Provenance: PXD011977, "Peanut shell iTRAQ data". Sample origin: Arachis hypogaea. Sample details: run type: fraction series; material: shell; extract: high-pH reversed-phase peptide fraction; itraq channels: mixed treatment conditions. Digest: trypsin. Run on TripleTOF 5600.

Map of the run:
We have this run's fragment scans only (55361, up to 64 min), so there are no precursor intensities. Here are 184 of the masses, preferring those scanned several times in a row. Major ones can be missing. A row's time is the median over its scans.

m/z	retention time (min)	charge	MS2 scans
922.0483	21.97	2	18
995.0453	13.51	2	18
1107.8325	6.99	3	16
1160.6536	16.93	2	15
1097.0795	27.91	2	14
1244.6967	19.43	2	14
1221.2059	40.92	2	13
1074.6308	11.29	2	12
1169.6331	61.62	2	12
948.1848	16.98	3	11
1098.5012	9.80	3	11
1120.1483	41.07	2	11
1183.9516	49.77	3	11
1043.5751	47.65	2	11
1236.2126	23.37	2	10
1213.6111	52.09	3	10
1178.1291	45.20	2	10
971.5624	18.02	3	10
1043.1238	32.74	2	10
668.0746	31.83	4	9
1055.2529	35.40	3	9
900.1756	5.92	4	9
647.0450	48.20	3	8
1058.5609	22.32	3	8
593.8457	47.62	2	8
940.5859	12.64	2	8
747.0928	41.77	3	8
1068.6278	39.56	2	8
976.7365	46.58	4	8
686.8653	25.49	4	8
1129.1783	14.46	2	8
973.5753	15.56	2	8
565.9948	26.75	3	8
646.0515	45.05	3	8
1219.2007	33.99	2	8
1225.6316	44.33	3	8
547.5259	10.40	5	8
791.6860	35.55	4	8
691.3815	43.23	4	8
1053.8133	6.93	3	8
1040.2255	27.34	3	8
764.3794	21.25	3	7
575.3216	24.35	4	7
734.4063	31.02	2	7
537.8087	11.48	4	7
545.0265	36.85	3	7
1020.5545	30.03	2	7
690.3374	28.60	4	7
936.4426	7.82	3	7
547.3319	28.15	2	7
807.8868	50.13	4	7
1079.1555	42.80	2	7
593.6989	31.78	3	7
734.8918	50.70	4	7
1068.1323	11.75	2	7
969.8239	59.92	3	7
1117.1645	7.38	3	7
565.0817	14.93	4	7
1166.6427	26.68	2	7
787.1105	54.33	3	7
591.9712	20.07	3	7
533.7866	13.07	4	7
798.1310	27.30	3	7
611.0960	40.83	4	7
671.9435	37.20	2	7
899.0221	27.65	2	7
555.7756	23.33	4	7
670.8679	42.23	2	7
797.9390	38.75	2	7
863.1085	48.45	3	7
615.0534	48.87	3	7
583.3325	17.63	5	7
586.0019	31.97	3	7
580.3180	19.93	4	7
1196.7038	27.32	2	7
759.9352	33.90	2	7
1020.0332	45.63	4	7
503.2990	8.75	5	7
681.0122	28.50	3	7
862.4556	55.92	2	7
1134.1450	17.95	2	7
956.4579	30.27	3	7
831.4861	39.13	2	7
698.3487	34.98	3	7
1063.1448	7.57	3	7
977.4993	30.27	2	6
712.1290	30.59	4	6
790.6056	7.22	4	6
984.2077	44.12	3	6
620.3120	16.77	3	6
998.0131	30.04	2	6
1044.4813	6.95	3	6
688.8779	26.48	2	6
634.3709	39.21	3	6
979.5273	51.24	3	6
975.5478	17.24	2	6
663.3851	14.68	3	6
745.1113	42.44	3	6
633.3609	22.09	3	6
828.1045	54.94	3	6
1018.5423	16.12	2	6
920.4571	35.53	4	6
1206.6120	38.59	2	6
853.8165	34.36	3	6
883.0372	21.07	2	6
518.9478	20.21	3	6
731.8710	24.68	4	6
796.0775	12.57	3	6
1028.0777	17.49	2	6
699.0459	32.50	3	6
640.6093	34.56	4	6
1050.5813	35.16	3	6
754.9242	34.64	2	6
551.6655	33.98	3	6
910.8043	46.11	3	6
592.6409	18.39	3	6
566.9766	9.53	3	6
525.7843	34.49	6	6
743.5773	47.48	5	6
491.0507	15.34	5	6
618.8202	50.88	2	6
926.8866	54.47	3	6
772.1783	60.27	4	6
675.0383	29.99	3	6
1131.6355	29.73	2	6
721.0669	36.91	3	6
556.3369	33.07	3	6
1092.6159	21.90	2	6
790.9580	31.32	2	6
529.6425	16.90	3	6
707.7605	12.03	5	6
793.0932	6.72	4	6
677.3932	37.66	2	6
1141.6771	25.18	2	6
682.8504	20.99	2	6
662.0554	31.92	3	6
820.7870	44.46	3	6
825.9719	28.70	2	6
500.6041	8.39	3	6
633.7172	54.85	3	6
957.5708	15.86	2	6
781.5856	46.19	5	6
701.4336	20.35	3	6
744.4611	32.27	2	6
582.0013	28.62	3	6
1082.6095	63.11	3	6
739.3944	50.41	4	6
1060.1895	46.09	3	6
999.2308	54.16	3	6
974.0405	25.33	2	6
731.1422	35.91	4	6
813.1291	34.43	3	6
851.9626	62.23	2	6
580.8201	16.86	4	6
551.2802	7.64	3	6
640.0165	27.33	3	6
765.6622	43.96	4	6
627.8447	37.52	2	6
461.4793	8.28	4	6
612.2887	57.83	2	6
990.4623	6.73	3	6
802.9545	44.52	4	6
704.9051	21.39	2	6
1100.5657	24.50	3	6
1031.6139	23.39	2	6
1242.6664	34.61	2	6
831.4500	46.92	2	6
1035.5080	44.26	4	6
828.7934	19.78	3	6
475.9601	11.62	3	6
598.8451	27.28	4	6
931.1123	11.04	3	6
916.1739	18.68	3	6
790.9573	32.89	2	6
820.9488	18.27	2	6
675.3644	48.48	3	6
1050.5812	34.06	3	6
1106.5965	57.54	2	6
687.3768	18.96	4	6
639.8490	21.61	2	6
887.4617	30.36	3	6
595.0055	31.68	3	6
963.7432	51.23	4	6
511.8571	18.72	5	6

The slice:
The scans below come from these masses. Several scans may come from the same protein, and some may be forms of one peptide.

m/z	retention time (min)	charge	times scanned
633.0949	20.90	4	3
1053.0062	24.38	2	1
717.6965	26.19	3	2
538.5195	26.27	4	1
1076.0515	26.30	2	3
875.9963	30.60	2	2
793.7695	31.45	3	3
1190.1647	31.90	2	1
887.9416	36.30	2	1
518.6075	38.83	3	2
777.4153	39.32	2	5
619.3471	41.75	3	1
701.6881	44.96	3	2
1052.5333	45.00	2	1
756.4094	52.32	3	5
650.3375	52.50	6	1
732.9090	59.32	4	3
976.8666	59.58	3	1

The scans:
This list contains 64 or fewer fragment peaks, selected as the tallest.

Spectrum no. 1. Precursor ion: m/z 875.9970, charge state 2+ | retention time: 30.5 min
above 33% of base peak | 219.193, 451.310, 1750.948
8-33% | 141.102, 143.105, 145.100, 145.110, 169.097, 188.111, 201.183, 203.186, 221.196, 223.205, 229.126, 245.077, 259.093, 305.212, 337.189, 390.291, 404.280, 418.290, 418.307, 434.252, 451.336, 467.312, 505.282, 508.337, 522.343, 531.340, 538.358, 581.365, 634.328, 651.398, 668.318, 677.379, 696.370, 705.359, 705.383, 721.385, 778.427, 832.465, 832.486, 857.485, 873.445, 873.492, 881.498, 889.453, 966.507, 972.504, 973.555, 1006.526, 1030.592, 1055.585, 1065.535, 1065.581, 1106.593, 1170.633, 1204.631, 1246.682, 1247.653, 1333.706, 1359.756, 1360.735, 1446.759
Explained peaks: y1 451.310, y2 508.337, y7 1055.585, y8 1170.633, y9 1333.706, b1 418.290, b2 581.365, tag ion 305.212
Putative IDs:
- (+304.21)-LYDASLFEGK(+304.21) 0.90

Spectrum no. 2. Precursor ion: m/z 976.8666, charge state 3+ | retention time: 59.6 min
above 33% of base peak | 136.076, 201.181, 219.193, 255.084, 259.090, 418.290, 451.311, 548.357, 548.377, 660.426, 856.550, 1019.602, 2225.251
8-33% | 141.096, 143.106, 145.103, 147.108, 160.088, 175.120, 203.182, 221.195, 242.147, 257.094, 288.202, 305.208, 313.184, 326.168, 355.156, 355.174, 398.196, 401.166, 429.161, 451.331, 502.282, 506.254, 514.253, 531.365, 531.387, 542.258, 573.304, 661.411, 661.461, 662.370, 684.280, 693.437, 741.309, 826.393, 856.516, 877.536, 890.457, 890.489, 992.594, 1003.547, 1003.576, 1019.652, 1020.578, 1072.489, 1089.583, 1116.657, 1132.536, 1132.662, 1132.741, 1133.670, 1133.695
Explained peaks: y1 451.311, y2 548.377, y3 661.461, y8 1132.741, b1 418.290, b3 662.370, b5 890.489, b6 1003.547, b7 1116.657, immonium Y 136.076
Putative IDs:
- (+304.21)-IEDEVLITETGYEVLTASIPK(+304.21) 0.90

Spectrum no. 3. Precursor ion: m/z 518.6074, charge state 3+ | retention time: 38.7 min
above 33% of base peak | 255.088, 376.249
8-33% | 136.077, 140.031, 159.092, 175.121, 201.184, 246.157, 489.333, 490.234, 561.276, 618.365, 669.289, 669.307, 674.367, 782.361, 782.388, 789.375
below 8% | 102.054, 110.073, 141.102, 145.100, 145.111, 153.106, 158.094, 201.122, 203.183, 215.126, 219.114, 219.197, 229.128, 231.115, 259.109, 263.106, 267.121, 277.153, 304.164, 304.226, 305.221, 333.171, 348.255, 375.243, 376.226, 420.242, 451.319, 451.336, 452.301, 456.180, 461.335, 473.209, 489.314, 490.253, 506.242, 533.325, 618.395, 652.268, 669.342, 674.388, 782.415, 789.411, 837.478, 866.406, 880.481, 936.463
Explained peaks: y1 175.121, y2 304.164, y3 490.234, y4 561.276, y5 674.367, y6 789.375, y7 936.463, b1 376.249, b2 489.333, b3 618.365, b5 880.481, y1-NH3 158.094, y3-NH3 473.209, a1 348.255, a2 461.335, immonium E 102.054, immonium W 159.092
Putative IDs:
- (+304.21)-AIEFDLAWER 0.99

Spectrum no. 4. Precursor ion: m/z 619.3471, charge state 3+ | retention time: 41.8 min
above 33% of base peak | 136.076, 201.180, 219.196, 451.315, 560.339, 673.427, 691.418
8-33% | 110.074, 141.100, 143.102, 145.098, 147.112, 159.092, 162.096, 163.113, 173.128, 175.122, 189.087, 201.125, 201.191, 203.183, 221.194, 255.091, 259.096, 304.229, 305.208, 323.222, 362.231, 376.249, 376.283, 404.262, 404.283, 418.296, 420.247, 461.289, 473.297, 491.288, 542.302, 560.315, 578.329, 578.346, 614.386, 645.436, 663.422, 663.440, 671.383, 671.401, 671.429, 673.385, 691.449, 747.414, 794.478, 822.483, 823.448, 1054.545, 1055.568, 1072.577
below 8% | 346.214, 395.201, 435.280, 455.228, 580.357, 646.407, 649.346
Explained peaks: y1 451.315, y2 614.386, y3 671.401, b1 404.283, b3 578.346, b4 691.418, b5 822.483, b7 1072.577, b2-H2O 473.297, b3-H2O 560.339, b4-H2O 673.427, b7-H2O 1054.545, a1 376.283, a4 663.440, a5 794.478, int. SL-CO 173.128, int. SL 201.125, immonium Y 136.076
Putative IDs:
- (+304.21)-VSSLMYSLGYK(+304.21) 0.99

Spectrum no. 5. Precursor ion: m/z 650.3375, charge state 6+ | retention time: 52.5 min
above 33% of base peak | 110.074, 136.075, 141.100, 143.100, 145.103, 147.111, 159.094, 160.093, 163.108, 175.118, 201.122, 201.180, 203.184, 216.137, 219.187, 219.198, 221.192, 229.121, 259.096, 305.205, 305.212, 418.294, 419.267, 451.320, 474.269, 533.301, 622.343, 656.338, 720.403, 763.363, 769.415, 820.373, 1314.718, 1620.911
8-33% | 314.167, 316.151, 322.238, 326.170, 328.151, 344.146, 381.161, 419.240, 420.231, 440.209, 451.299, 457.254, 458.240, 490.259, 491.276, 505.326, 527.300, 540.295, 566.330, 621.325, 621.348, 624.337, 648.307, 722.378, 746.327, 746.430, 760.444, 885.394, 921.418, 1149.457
Explained peaks: y1 175.118, y4 474.269, y5 621.325, y6 720.403, y11 1620.911, b2 533.301, b4 763.363, b5 820.373, b6 921.418, y4-NH3++ 229.121, b4-NH3 746.327, b8-H2O 1149.457, int. DID 344.146, tag ion 305.212
Putative IDs:
- (+304.21)-NNDDGTMDIDLIEAAIRDPK(+304.21)EEIVFPTTR 0.90

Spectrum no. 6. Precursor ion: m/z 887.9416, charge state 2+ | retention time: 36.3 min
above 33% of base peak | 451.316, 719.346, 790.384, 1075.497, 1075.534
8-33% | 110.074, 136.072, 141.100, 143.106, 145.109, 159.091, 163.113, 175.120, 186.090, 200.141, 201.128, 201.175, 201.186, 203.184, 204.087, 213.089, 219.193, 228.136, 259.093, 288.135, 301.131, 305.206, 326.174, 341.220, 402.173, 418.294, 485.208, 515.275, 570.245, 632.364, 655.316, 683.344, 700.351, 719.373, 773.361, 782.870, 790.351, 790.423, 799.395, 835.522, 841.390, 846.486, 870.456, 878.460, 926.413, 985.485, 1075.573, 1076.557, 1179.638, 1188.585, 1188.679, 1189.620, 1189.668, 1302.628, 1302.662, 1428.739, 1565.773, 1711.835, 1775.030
Explained peaks: y1 175.120, y7 719.346, y8 790.384, y10 1075.534, y12 1302.662, b2 186.090, b6 700.351, b8 985.485, y8-NH3 773.361, immonium W 159.091
Putative IDs:
- GQTWNLWVAPGTTMGR 0.35
- GQTWNIWVAPGTTMGR 0.35
- none of these 0.30
Leucine and isoleucine cannot be told apart here.

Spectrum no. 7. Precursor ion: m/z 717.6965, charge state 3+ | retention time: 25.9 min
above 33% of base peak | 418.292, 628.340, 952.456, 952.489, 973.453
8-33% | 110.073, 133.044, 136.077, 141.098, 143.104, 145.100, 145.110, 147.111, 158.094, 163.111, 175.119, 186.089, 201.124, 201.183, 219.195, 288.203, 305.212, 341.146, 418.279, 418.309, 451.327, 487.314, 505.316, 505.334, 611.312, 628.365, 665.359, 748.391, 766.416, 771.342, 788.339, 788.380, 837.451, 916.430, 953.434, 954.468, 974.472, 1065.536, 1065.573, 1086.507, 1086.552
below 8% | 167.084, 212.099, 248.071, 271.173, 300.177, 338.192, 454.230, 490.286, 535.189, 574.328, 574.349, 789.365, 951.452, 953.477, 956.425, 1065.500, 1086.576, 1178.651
Explained peaks: y1 175.119, y2 288.203, y5 628.340, y6 788.380, y7 916.430, y8 973.453, y9 1086.552, b1 418.292, b2 505.334, b3 665.359, b4 766.416, b5 837.451, b6 952.456, b7 1065.573, b8 1178.651, y1-NH3 158.094, y2-NH3 271.173, y5-NH3 611.312, y6-NH3 771.342, y8-NH3 956.425, b2-H2O 487.314, b4-H2O 748.391, int. GQ 186.089, int. SC(+57.02) 248.071, int. PNE 341.146, int. PNEL 454.230, immonium C(cam) 133.044, tag ion 305.212
Putative IDs:
- (+304.21)-ISC(+57.02)TADIIGQC(+57.02)PNELR 0.99

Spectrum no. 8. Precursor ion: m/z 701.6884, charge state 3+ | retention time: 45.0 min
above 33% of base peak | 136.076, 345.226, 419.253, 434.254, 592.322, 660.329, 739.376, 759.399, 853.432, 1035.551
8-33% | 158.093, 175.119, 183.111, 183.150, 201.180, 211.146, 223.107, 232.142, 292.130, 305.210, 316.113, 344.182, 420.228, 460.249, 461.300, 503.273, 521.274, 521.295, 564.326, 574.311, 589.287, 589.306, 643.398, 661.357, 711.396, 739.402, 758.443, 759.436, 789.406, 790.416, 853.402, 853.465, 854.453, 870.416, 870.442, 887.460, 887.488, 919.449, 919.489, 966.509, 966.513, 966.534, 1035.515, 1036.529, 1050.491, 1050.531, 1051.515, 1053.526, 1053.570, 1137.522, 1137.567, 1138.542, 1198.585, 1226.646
Explained peaks: y1 175.119, y2 232.142, y3 345.226, y4 460.249, y5 589.287, y6 660.329, y7 759.399, y8 887.460, y9 1050.531, y10 1137.567, b1 434.254, b2 521.295, b3 592.322, b4 739.402, b5 853.432, b6 966.513, b7 1053.570, y1-NH3 158.093, y8-NH3 870.442, b2-H2O 503.273, b3-H2O 574.311, b7-H2O 1035.551, b7-NH3 1036.529, b8-H2O 1198.585, a3 564.326, a4 711.396, int. YQ 292.130, int. AED 316.113, immonium Y 136.076, tag ion 305.210
Putative IDs:
- (+304.21)-ESAFNLSYQVAEDLGR 0.99

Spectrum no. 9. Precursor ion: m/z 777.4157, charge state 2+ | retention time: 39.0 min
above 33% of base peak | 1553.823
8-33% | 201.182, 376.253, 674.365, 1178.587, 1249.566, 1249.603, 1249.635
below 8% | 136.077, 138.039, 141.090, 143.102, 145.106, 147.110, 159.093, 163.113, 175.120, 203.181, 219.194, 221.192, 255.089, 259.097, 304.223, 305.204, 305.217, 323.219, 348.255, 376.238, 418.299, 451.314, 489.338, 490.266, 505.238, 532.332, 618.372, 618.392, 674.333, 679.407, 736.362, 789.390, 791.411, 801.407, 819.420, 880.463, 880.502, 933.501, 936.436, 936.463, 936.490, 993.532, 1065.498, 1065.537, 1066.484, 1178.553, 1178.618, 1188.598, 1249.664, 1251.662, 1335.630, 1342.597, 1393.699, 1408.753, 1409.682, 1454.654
The same neutral mass as scan 3, at another charge and at about the same time. The peaks in common include that scan's b1, b2, b3, b5, y1, y5, y6 and y7.
Explained peaks: y1 175.120, y5 674.365, y6 789.390, y7 936.463, y8 1065.498, y9 1178.587, b1 376.253, b2 489.338, b3 618.372, b5 880.463, a1 348.255, precursor 1553.823, immonium W 159.093
Putative IDs:
- (+304.21)-AIEFDLAWER 0.99

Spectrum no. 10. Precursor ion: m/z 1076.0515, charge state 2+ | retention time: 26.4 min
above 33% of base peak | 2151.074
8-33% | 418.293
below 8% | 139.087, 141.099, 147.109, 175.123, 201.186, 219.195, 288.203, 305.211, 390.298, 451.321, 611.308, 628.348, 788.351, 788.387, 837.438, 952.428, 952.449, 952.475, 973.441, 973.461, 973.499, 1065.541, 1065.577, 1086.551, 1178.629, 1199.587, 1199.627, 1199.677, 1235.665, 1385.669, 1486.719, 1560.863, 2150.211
Same neutral mass as scan 7, at another charge and at about the same time. Recurring here: scan 7's b5, b6, b8, y2, y5, y6, y8 and y9.
Explained peaks: y2 288.203, y5 628.348, y6 788.387, y8 973.461, y9 1086.551, y10 1199.627, y12 1385.669, y13 1486.719, b1 418.293, b5 837.438, b6 952.475, b7 1065.541, b8 1178.629, b9 1235.665, y5-NH3 611.308, a1 390.298, tag ion 305.211
Putative IDs:
- (+304.21)-ISC(+57.02)TADIIGQC(+57.02)PNELR 0.99

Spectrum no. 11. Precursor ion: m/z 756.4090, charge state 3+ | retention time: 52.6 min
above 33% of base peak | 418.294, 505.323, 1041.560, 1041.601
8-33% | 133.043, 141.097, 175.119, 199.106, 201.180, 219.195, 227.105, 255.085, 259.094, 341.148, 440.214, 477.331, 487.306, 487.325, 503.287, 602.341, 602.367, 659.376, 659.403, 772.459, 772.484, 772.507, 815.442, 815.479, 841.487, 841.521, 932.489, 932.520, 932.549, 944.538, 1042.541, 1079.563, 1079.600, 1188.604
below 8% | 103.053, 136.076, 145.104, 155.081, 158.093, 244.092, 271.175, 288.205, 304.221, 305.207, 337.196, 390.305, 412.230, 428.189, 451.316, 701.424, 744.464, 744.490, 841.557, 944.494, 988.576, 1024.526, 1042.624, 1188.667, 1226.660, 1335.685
Explained peaks: y1 175.119, y2 288.205, y4 503.287, y5 602.367, y6 701.424, y7 815.479, y9 1041.560, y11 1335.685, b1 418.294, b2 505.323, b4 659.403, b5 772.484, b6 932.520, b7 1079.600, b8 1226.660, y1-NH3 158.093, y2-NH3 271.175, y9-NH3 1024.526, b2-H2O 487.325, a1 390.305, a2 477.331, a5 744.490, int. PG 155.081, int. PE-CO 199.106, int. PE 227.105, int. EN 244.092, int. PEN 341.148, int. PENV 440.214, immonium C(cam) 133.043
Putative IDs:
- (+304.21)-LSPGLC(+57.02)FFPENVVSQIR 0.99

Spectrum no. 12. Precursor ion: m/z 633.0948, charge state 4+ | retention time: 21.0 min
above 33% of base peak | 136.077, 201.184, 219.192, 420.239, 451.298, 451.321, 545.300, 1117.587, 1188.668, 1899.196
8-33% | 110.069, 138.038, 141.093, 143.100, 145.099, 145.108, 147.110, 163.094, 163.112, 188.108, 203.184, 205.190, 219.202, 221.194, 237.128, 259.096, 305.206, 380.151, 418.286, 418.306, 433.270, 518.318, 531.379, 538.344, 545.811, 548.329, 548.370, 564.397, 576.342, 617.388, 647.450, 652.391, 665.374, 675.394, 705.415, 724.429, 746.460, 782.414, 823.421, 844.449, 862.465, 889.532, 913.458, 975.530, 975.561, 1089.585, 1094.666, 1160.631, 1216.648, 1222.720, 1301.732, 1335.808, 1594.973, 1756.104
Explained peaks: none
Putative IDs: not identified

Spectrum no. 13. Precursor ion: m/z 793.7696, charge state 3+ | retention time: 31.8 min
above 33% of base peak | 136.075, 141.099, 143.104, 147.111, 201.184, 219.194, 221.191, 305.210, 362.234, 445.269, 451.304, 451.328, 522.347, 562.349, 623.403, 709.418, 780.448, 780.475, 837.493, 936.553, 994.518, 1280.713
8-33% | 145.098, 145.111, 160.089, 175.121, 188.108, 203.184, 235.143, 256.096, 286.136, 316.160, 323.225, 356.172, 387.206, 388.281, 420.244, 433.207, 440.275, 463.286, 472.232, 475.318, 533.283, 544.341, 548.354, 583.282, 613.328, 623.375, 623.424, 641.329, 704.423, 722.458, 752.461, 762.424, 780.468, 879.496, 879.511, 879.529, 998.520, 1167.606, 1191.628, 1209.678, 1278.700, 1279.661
Explained peaks: y2 522.347, y3 623.403, y4 722.458, y5 837.493, y6 936.553, b1 362.234, b2 463.286, b3 562.349, b4 709.418, b5 780.448, b6 879.529, y9-H2O 1209.678, b2-H2O 445.269, b3-H2O 544.341, b10-H2O 1191.628, a5 752.461, int. FAVD 433.207, immonium Y 136.075, tag ion 305.210
Putative IDs:
- (+304.21)-GTVFAVDASGAYVDVTAK(+304.21) 0.99

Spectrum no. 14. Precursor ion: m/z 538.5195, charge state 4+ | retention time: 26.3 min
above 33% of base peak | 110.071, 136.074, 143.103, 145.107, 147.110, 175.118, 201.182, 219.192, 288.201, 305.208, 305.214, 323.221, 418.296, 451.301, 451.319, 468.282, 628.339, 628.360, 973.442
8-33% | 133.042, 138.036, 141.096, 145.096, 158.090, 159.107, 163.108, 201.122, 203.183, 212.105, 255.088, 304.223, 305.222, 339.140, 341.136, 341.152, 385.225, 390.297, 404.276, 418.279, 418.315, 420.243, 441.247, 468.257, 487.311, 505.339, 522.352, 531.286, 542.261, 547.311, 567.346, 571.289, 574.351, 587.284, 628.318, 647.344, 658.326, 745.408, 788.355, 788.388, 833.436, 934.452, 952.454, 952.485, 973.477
The same neutral mass as scan 7, at another charge and at about the same time. The peaks in common include that scan's b1, y1, y2, y5 and y8.
Explained peaks: y1 175.118, y2 288.201, y4 531.286, y5 628.339, y8 973.442, b1 418.296, y1-NH3 158.090, b2-H2O 487.311, b3-H2O 647.344, b6-H2O 934.452, a1 390.297, immonium C(cam) 133.042, tag ion 305.214
Putative IDs:
- (+304.21)-ISC(+57.02)TADIIGQC(+57.02)PNELR 0.99

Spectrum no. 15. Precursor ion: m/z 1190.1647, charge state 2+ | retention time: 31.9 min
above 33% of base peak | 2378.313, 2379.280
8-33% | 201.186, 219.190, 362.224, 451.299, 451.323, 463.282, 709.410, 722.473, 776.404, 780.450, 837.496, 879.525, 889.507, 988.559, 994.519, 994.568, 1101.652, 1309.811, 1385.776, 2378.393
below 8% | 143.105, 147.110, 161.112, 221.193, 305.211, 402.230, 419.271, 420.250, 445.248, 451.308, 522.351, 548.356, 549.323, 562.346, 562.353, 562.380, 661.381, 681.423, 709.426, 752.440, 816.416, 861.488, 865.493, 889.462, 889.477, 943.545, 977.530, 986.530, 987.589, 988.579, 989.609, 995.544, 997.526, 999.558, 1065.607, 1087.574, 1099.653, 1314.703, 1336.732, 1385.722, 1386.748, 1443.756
Same neutral mass as scan 13, at another charge and at about the same time. Shared peaks include that scan's b2, b3, b4, b5, b6, y2, y4 and y5.
Explained peaks: y1 451.323, y2 522.351, y4 722.473, y5 837.496, y10 1314.703, y11 1385.776, b2 463.282, b3 562.353, b4 709.426, b5 780.450, b6 879.525, b7 994.568, b8 1065.607, b12 1443.756, a4 681.423, tag ion 305.211
Putative IDs:
- (+304.21)-GTVFAVDASGAYVDVTAK(+304.21) 0.99

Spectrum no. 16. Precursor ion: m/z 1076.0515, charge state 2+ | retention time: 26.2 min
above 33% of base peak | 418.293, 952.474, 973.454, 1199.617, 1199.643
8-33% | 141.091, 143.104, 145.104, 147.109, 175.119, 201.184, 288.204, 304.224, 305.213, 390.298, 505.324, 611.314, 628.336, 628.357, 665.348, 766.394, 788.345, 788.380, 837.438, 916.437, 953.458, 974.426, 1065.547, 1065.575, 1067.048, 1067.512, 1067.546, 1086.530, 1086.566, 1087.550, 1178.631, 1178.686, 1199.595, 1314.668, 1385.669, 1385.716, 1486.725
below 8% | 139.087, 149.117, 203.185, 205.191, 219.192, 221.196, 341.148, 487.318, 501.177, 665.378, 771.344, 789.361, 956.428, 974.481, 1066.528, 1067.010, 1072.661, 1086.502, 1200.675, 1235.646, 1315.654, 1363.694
The same precursor as scan 10 and at about the same time. Shared peaks include that scan's y2, y5, y6, y8, y9, y10, y12 and y13.
Explained peaks: y1 175.119, y2 288.204, y5 628.336, y6 788.380, y7 916.437, y8 973.454, y9 1086.530, y10 1199.617, y11 1314.668, y12 1385.669, y13 1486.725, b1 418.293, b2 505.324, b3 665.348, b4 766.394, b5 837.438, b6 952.474, b7 1065.547, b8 1178.631, b9 1235.646, b10 1363.694, y5-NH3 611.314, y6-NH3 771.344, y8-NH3 956.428, b2-H2O 487.318, a1 390.298, precursor-H2O++ 1067.048, precursor-NH3++ 1067.546, tag ion 305.213
Putative IDs:
- (+304.21)-ISC(+57.02)TADIIGQC(+57.02)PNELR 0.99

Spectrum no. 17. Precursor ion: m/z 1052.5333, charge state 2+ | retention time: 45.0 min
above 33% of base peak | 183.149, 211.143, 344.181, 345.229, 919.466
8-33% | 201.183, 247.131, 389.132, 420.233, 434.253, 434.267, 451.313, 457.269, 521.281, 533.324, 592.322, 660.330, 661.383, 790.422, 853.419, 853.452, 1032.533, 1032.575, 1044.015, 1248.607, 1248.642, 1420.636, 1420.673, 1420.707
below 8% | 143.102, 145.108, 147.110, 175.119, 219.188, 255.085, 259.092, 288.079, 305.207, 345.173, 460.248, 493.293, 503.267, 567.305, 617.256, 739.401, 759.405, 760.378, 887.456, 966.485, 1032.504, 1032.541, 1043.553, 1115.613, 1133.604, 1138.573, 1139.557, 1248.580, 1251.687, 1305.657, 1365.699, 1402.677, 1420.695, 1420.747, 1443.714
Explained peaks: y1 175.119, y3 345.229, y4 460.248, y6 660.330, y7 759.405, y8 887.456, b1 434.253, b2 521.281, b3 592.322, b4 739.401, b5 853.452, b10 1443.714, y9-H2O 1032.504, b2-H2O 503.267, a2 493.293
Putative IDs:
- (+304.21)-ESAFNLSYQVAEDLGR with an M+1 precursor 0.95

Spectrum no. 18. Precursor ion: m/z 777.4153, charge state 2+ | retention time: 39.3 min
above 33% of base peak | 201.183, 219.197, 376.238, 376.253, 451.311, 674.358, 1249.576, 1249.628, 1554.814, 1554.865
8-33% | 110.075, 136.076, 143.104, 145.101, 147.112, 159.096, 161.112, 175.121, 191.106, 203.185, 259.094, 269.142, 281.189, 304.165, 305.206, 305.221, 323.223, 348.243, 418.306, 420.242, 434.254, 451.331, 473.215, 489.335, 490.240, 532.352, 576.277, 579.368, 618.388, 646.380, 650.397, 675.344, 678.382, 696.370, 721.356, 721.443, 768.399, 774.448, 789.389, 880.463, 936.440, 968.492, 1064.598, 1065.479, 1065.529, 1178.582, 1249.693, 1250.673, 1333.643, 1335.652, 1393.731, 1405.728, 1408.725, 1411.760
Same precursor as scan 9 and at about the same time. Shared peaks include scan 9's b1, b2, b5, y1, y5, y6 and y9.
Explained peaks: y1 175.121, y2 304.165, y3 490.240, y5 674.358, y6 789.389, y7 936.440, y9 1178.582, b1 376.253, b2 489.335, b3 618.388, b5 880.463, b7 1064.598, b8 1250.673, y3-NH3 473.215, precursor-H2O++ 768.399
Putative IDs:
- (+304.21)-AIEFDLAWER 0.99

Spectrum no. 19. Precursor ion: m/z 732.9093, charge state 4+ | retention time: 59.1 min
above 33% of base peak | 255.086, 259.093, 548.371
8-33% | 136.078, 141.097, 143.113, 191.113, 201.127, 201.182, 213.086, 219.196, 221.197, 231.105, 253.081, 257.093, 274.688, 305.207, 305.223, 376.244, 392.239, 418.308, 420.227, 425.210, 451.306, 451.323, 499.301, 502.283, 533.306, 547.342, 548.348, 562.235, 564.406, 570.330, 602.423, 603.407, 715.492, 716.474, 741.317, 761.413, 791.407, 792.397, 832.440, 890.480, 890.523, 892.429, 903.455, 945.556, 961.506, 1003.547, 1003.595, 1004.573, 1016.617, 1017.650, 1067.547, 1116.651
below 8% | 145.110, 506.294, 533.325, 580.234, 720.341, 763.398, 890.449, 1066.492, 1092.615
The same neutral mass as scan 2, in a different charge state and at about the same time. The peaks in common include that scan's b5, b6, b7, y1 and y2.
Explained peaks: y1 451.323, y2 548.371, y2++ 274.688, b2 547.342, b4 791.407, b5 890.480, b6 1003.547, b7 1116.651, y7-NH3 1016.617, immonium Y 136.078
Putative IDs:
- (+304.21)-IEDEVLITETGYEVLTASIPK(+304.21) 0.90

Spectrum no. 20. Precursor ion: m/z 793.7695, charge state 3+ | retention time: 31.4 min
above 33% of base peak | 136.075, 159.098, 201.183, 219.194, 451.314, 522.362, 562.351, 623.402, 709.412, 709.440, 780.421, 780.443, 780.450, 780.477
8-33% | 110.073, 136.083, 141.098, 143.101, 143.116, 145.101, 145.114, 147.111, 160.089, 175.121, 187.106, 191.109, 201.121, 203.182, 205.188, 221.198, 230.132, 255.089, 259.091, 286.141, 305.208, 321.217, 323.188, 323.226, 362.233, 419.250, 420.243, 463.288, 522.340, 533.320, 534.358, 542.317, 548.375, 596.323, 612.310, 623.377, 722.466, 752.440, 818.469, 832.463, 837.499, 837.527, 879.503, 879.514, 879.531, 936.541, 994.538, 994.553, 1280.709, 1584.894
Same precursor as scan 13 and at about the same time. Recurring here: scan 13's b2, b3, b4, b5, b6, y3, y4 and y5.
Explained peaks: y1 451.314, y2 522.362, y3 623.402, y4 722.466, y5 837.499, y5++ 419.250, b1 362.233, b2 463.288, b3 562.351, b4 709.412, b5 780.450, b6 879.531, b7 994.553, a3 534.358, int. AVD 286.141, immonium Y 136.075
Putative IDs:
- (+304.21)-GTVFAVDASGAYVDVTAK(+304.21) 0.99

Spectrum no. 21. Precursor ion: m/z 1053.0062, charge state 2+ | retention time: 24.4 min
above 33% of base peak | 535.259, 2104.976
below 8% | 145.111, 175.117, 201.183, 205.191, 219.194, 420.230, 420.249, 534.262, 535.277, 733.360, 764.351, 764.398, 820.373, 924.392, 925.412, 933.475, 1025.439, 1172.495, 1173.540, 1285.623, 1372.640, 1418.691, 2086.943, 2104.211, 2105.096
Explained peaks: y1 175.117, y8 924.392, y9 1025.439, y10 1172.495, b2 535.259, b4 733.360, b6 933.475, precursor 2104.976
Putative IDs:
- (+304.21)-DDPTSLFTC(+57.02)PAGSNYR 0.90

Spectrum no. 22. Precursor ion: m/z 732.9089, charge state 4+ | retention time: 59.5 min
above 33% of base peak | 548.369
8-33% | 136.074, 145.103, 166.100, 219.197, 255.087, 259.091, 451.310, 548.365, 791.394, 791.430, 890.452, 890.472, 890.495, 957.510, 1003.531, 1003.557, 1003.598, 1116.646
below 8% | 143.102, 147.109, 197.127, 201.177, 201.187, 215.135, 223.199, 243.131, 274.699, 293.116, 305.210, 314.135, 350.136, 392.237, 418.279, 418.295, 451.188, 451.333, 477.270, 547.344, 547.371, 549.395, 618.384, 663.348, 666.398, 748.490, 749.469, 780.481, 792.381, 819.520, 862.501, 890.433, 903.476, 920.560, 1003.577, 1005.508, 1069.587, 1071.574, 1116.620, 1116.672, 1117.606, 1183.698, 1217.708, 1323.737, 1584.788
Same precursor as scan 19 and at about the same time. Shared peaks include scan 19's b2, b4, b5, b6, b7 and y2.
Explained peaks: y1 451.310, y2 548.369, y4 748.490, y5 819.520, y6 920.560, b1 418.295, b2 547.344, b4 791.394, b5 890.472, b6 1003.557, b7 1116.646, b8 1217.708, int. GYE 350.136, immonium Y 136.074, tag ion 305.210
Putative IDs:
- (+304.21)-IEDEVLITETGYEVLTASIPK(+304.21) 0.99

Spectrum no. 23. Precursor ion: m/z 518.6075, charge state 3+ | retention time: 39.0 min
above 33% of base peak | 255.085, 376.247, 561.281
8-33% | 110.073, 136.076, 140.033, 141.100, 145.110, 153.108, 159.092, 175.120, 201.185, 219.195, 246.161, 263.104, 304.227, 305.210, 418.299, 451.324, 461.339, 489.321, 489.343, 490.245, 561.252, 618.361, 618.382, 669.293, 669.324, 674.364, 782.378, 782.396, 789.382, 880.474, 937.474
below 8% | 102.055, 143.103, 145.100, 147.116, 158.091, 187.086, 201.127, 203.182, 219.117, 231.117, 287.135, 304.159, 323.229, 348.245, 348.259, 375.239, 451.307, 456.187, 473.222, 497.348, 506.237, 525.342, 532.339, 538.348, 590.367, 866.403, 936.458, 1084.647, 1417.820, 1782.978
The same precursor as scan 3 and at about the same time. The peaks in common include scan 3's b5, y1, y2, y3, y4, y5, y6 and y7.
Explained peaks: y1 175.120, y2 304.159, y3 490.245, y4 561.281, y5 674.364, y6 789.382, y7 936.458, b1 376.247, b2 489.343, b3 618.382, b5 880.474, y1-NH3 158.091, y2-NH3 287.135, y3-NH3 473.222, a1 348.259, a2 461.339, int. FD 263.104, immonium E 102.055, immonium W 159.092
Putative IDs:
- (+304.21)-AIEFDLAWER 0.99

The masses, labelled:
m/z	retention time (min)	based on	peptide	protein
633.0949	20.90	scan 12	unlabelled	-
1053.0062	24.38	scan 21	(+304.21)-DDPTSLFTC(+57.02)PAGSNYR	Thaumatin-like protein (A0A445D6U0)
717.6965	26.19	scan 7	(+304.21)-ISC(+57.02)TADIIGQC(+57.02)PNELR	Thaumatin-like protein (A0A445D6U0)
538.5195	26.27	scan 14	(+304.21)-ISC(+57.02)TADIIGQC(+57.02)PNELR	Thaumatin-like protein (A0A445D6U0)
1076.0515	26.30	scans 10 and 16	(+304.21)-ISC(+57.02)TADIIGQC(+57.02)PNELR	Thaumatin-like protein (A0A445D6U0)
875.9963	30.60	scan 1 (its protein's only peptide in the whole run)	(+304.21)-LYDASLFEGK(+304.21)	Uncharacterized protein (A0A445BF05) (rests on one peptide)
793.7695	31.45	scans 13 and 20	(+304.21)-GTVFAVDASGAYVDVTAK(+304.21)	Small ribosomal subunit protein bS1c (A0A444ZEA1)
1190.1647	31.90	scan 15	(+304.21)-GTVFAVDASGAYVDVTAK(+304.21)	Small ribosomal subunit protein bS1c (A0A444ZEA1)
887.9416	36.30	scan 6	GQTWNLWVAPGTTMGR (only a guess)	Thaumatin-like protein (A0A445D6U0), if the peptide is right
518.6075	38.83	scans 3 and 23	(+304.21)-AIEFDLAWER	Small ribosomal subunit protein bS1c (A0A444ZEA1)
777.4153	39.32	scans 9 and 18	(+304.21)-AIEFDLAWER	Small ribosomal subunit protein bS1c (A0A444ZEA1)
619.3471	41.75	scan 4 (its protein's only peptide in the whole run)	(+304.21)-VSSLMYSLGYK(+304.21)	Phytanoyl-CoA dioxygenase (A0A444ZJ21) (rests on one peptide)
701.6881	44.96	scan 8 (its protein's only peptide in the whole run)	(+304.21)-ESAFNLSYQVAEDLGR	Acyl-coenzyme A oxidase (A0A445DZS7) (rests on one peptide)
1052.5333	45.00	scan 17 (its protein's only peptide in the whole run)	(+304.21)-ESAFNLSYQVAEDLGR with an M+1 precursor	Acyl-coenzyme A oxidase (A0A445DZS7) (rests on one peptide)
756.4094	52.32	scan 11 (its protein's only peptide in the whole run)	(+304.21)-LSPGLC(+57.02)FFPENVVSQIR	Pectin acetylesterase (A0A444WW48) (rests on one peptide)
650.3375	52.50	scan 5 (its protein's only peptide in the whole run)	(+304.21)-NNDDGTMDIDLIEAAIRDPK(+304.21)EEIVFPTTR	low-specificity L-threonine aldolase (A0A445CP33) (rests on one peptide)
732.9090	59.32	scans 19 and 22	(+304.21)-IEDEVLITETGYEVLTASIPK(+304.21)	Putative Xaa-Pro aminopeptidase (A0A444XJL6)
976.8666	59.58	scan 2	(+304.21)-IEDEVLITETGYEVLTASIPK(+304.21)	Putative Xaa-Pro aminopeptidase (A0A444XJL6)

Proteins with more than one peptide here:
- Scans 3, 9, 13, 15, 18, 20 and 23: 2 peptides of Small ribosomal subunit protein bS1c (Ahy_B04g070038, A0A444ZEA1). These scans cover residues 126-143 and 192-201 of its 437 residues.
- Scans 7, 10, 14, 16 and 21: 2 peptides of Thaumatin-like protein (Ahy_A05g024607, A0A445D6U0). These scans cover residues 143-158 and 206-221 of its 243 residues. Scan 6 may belong here too.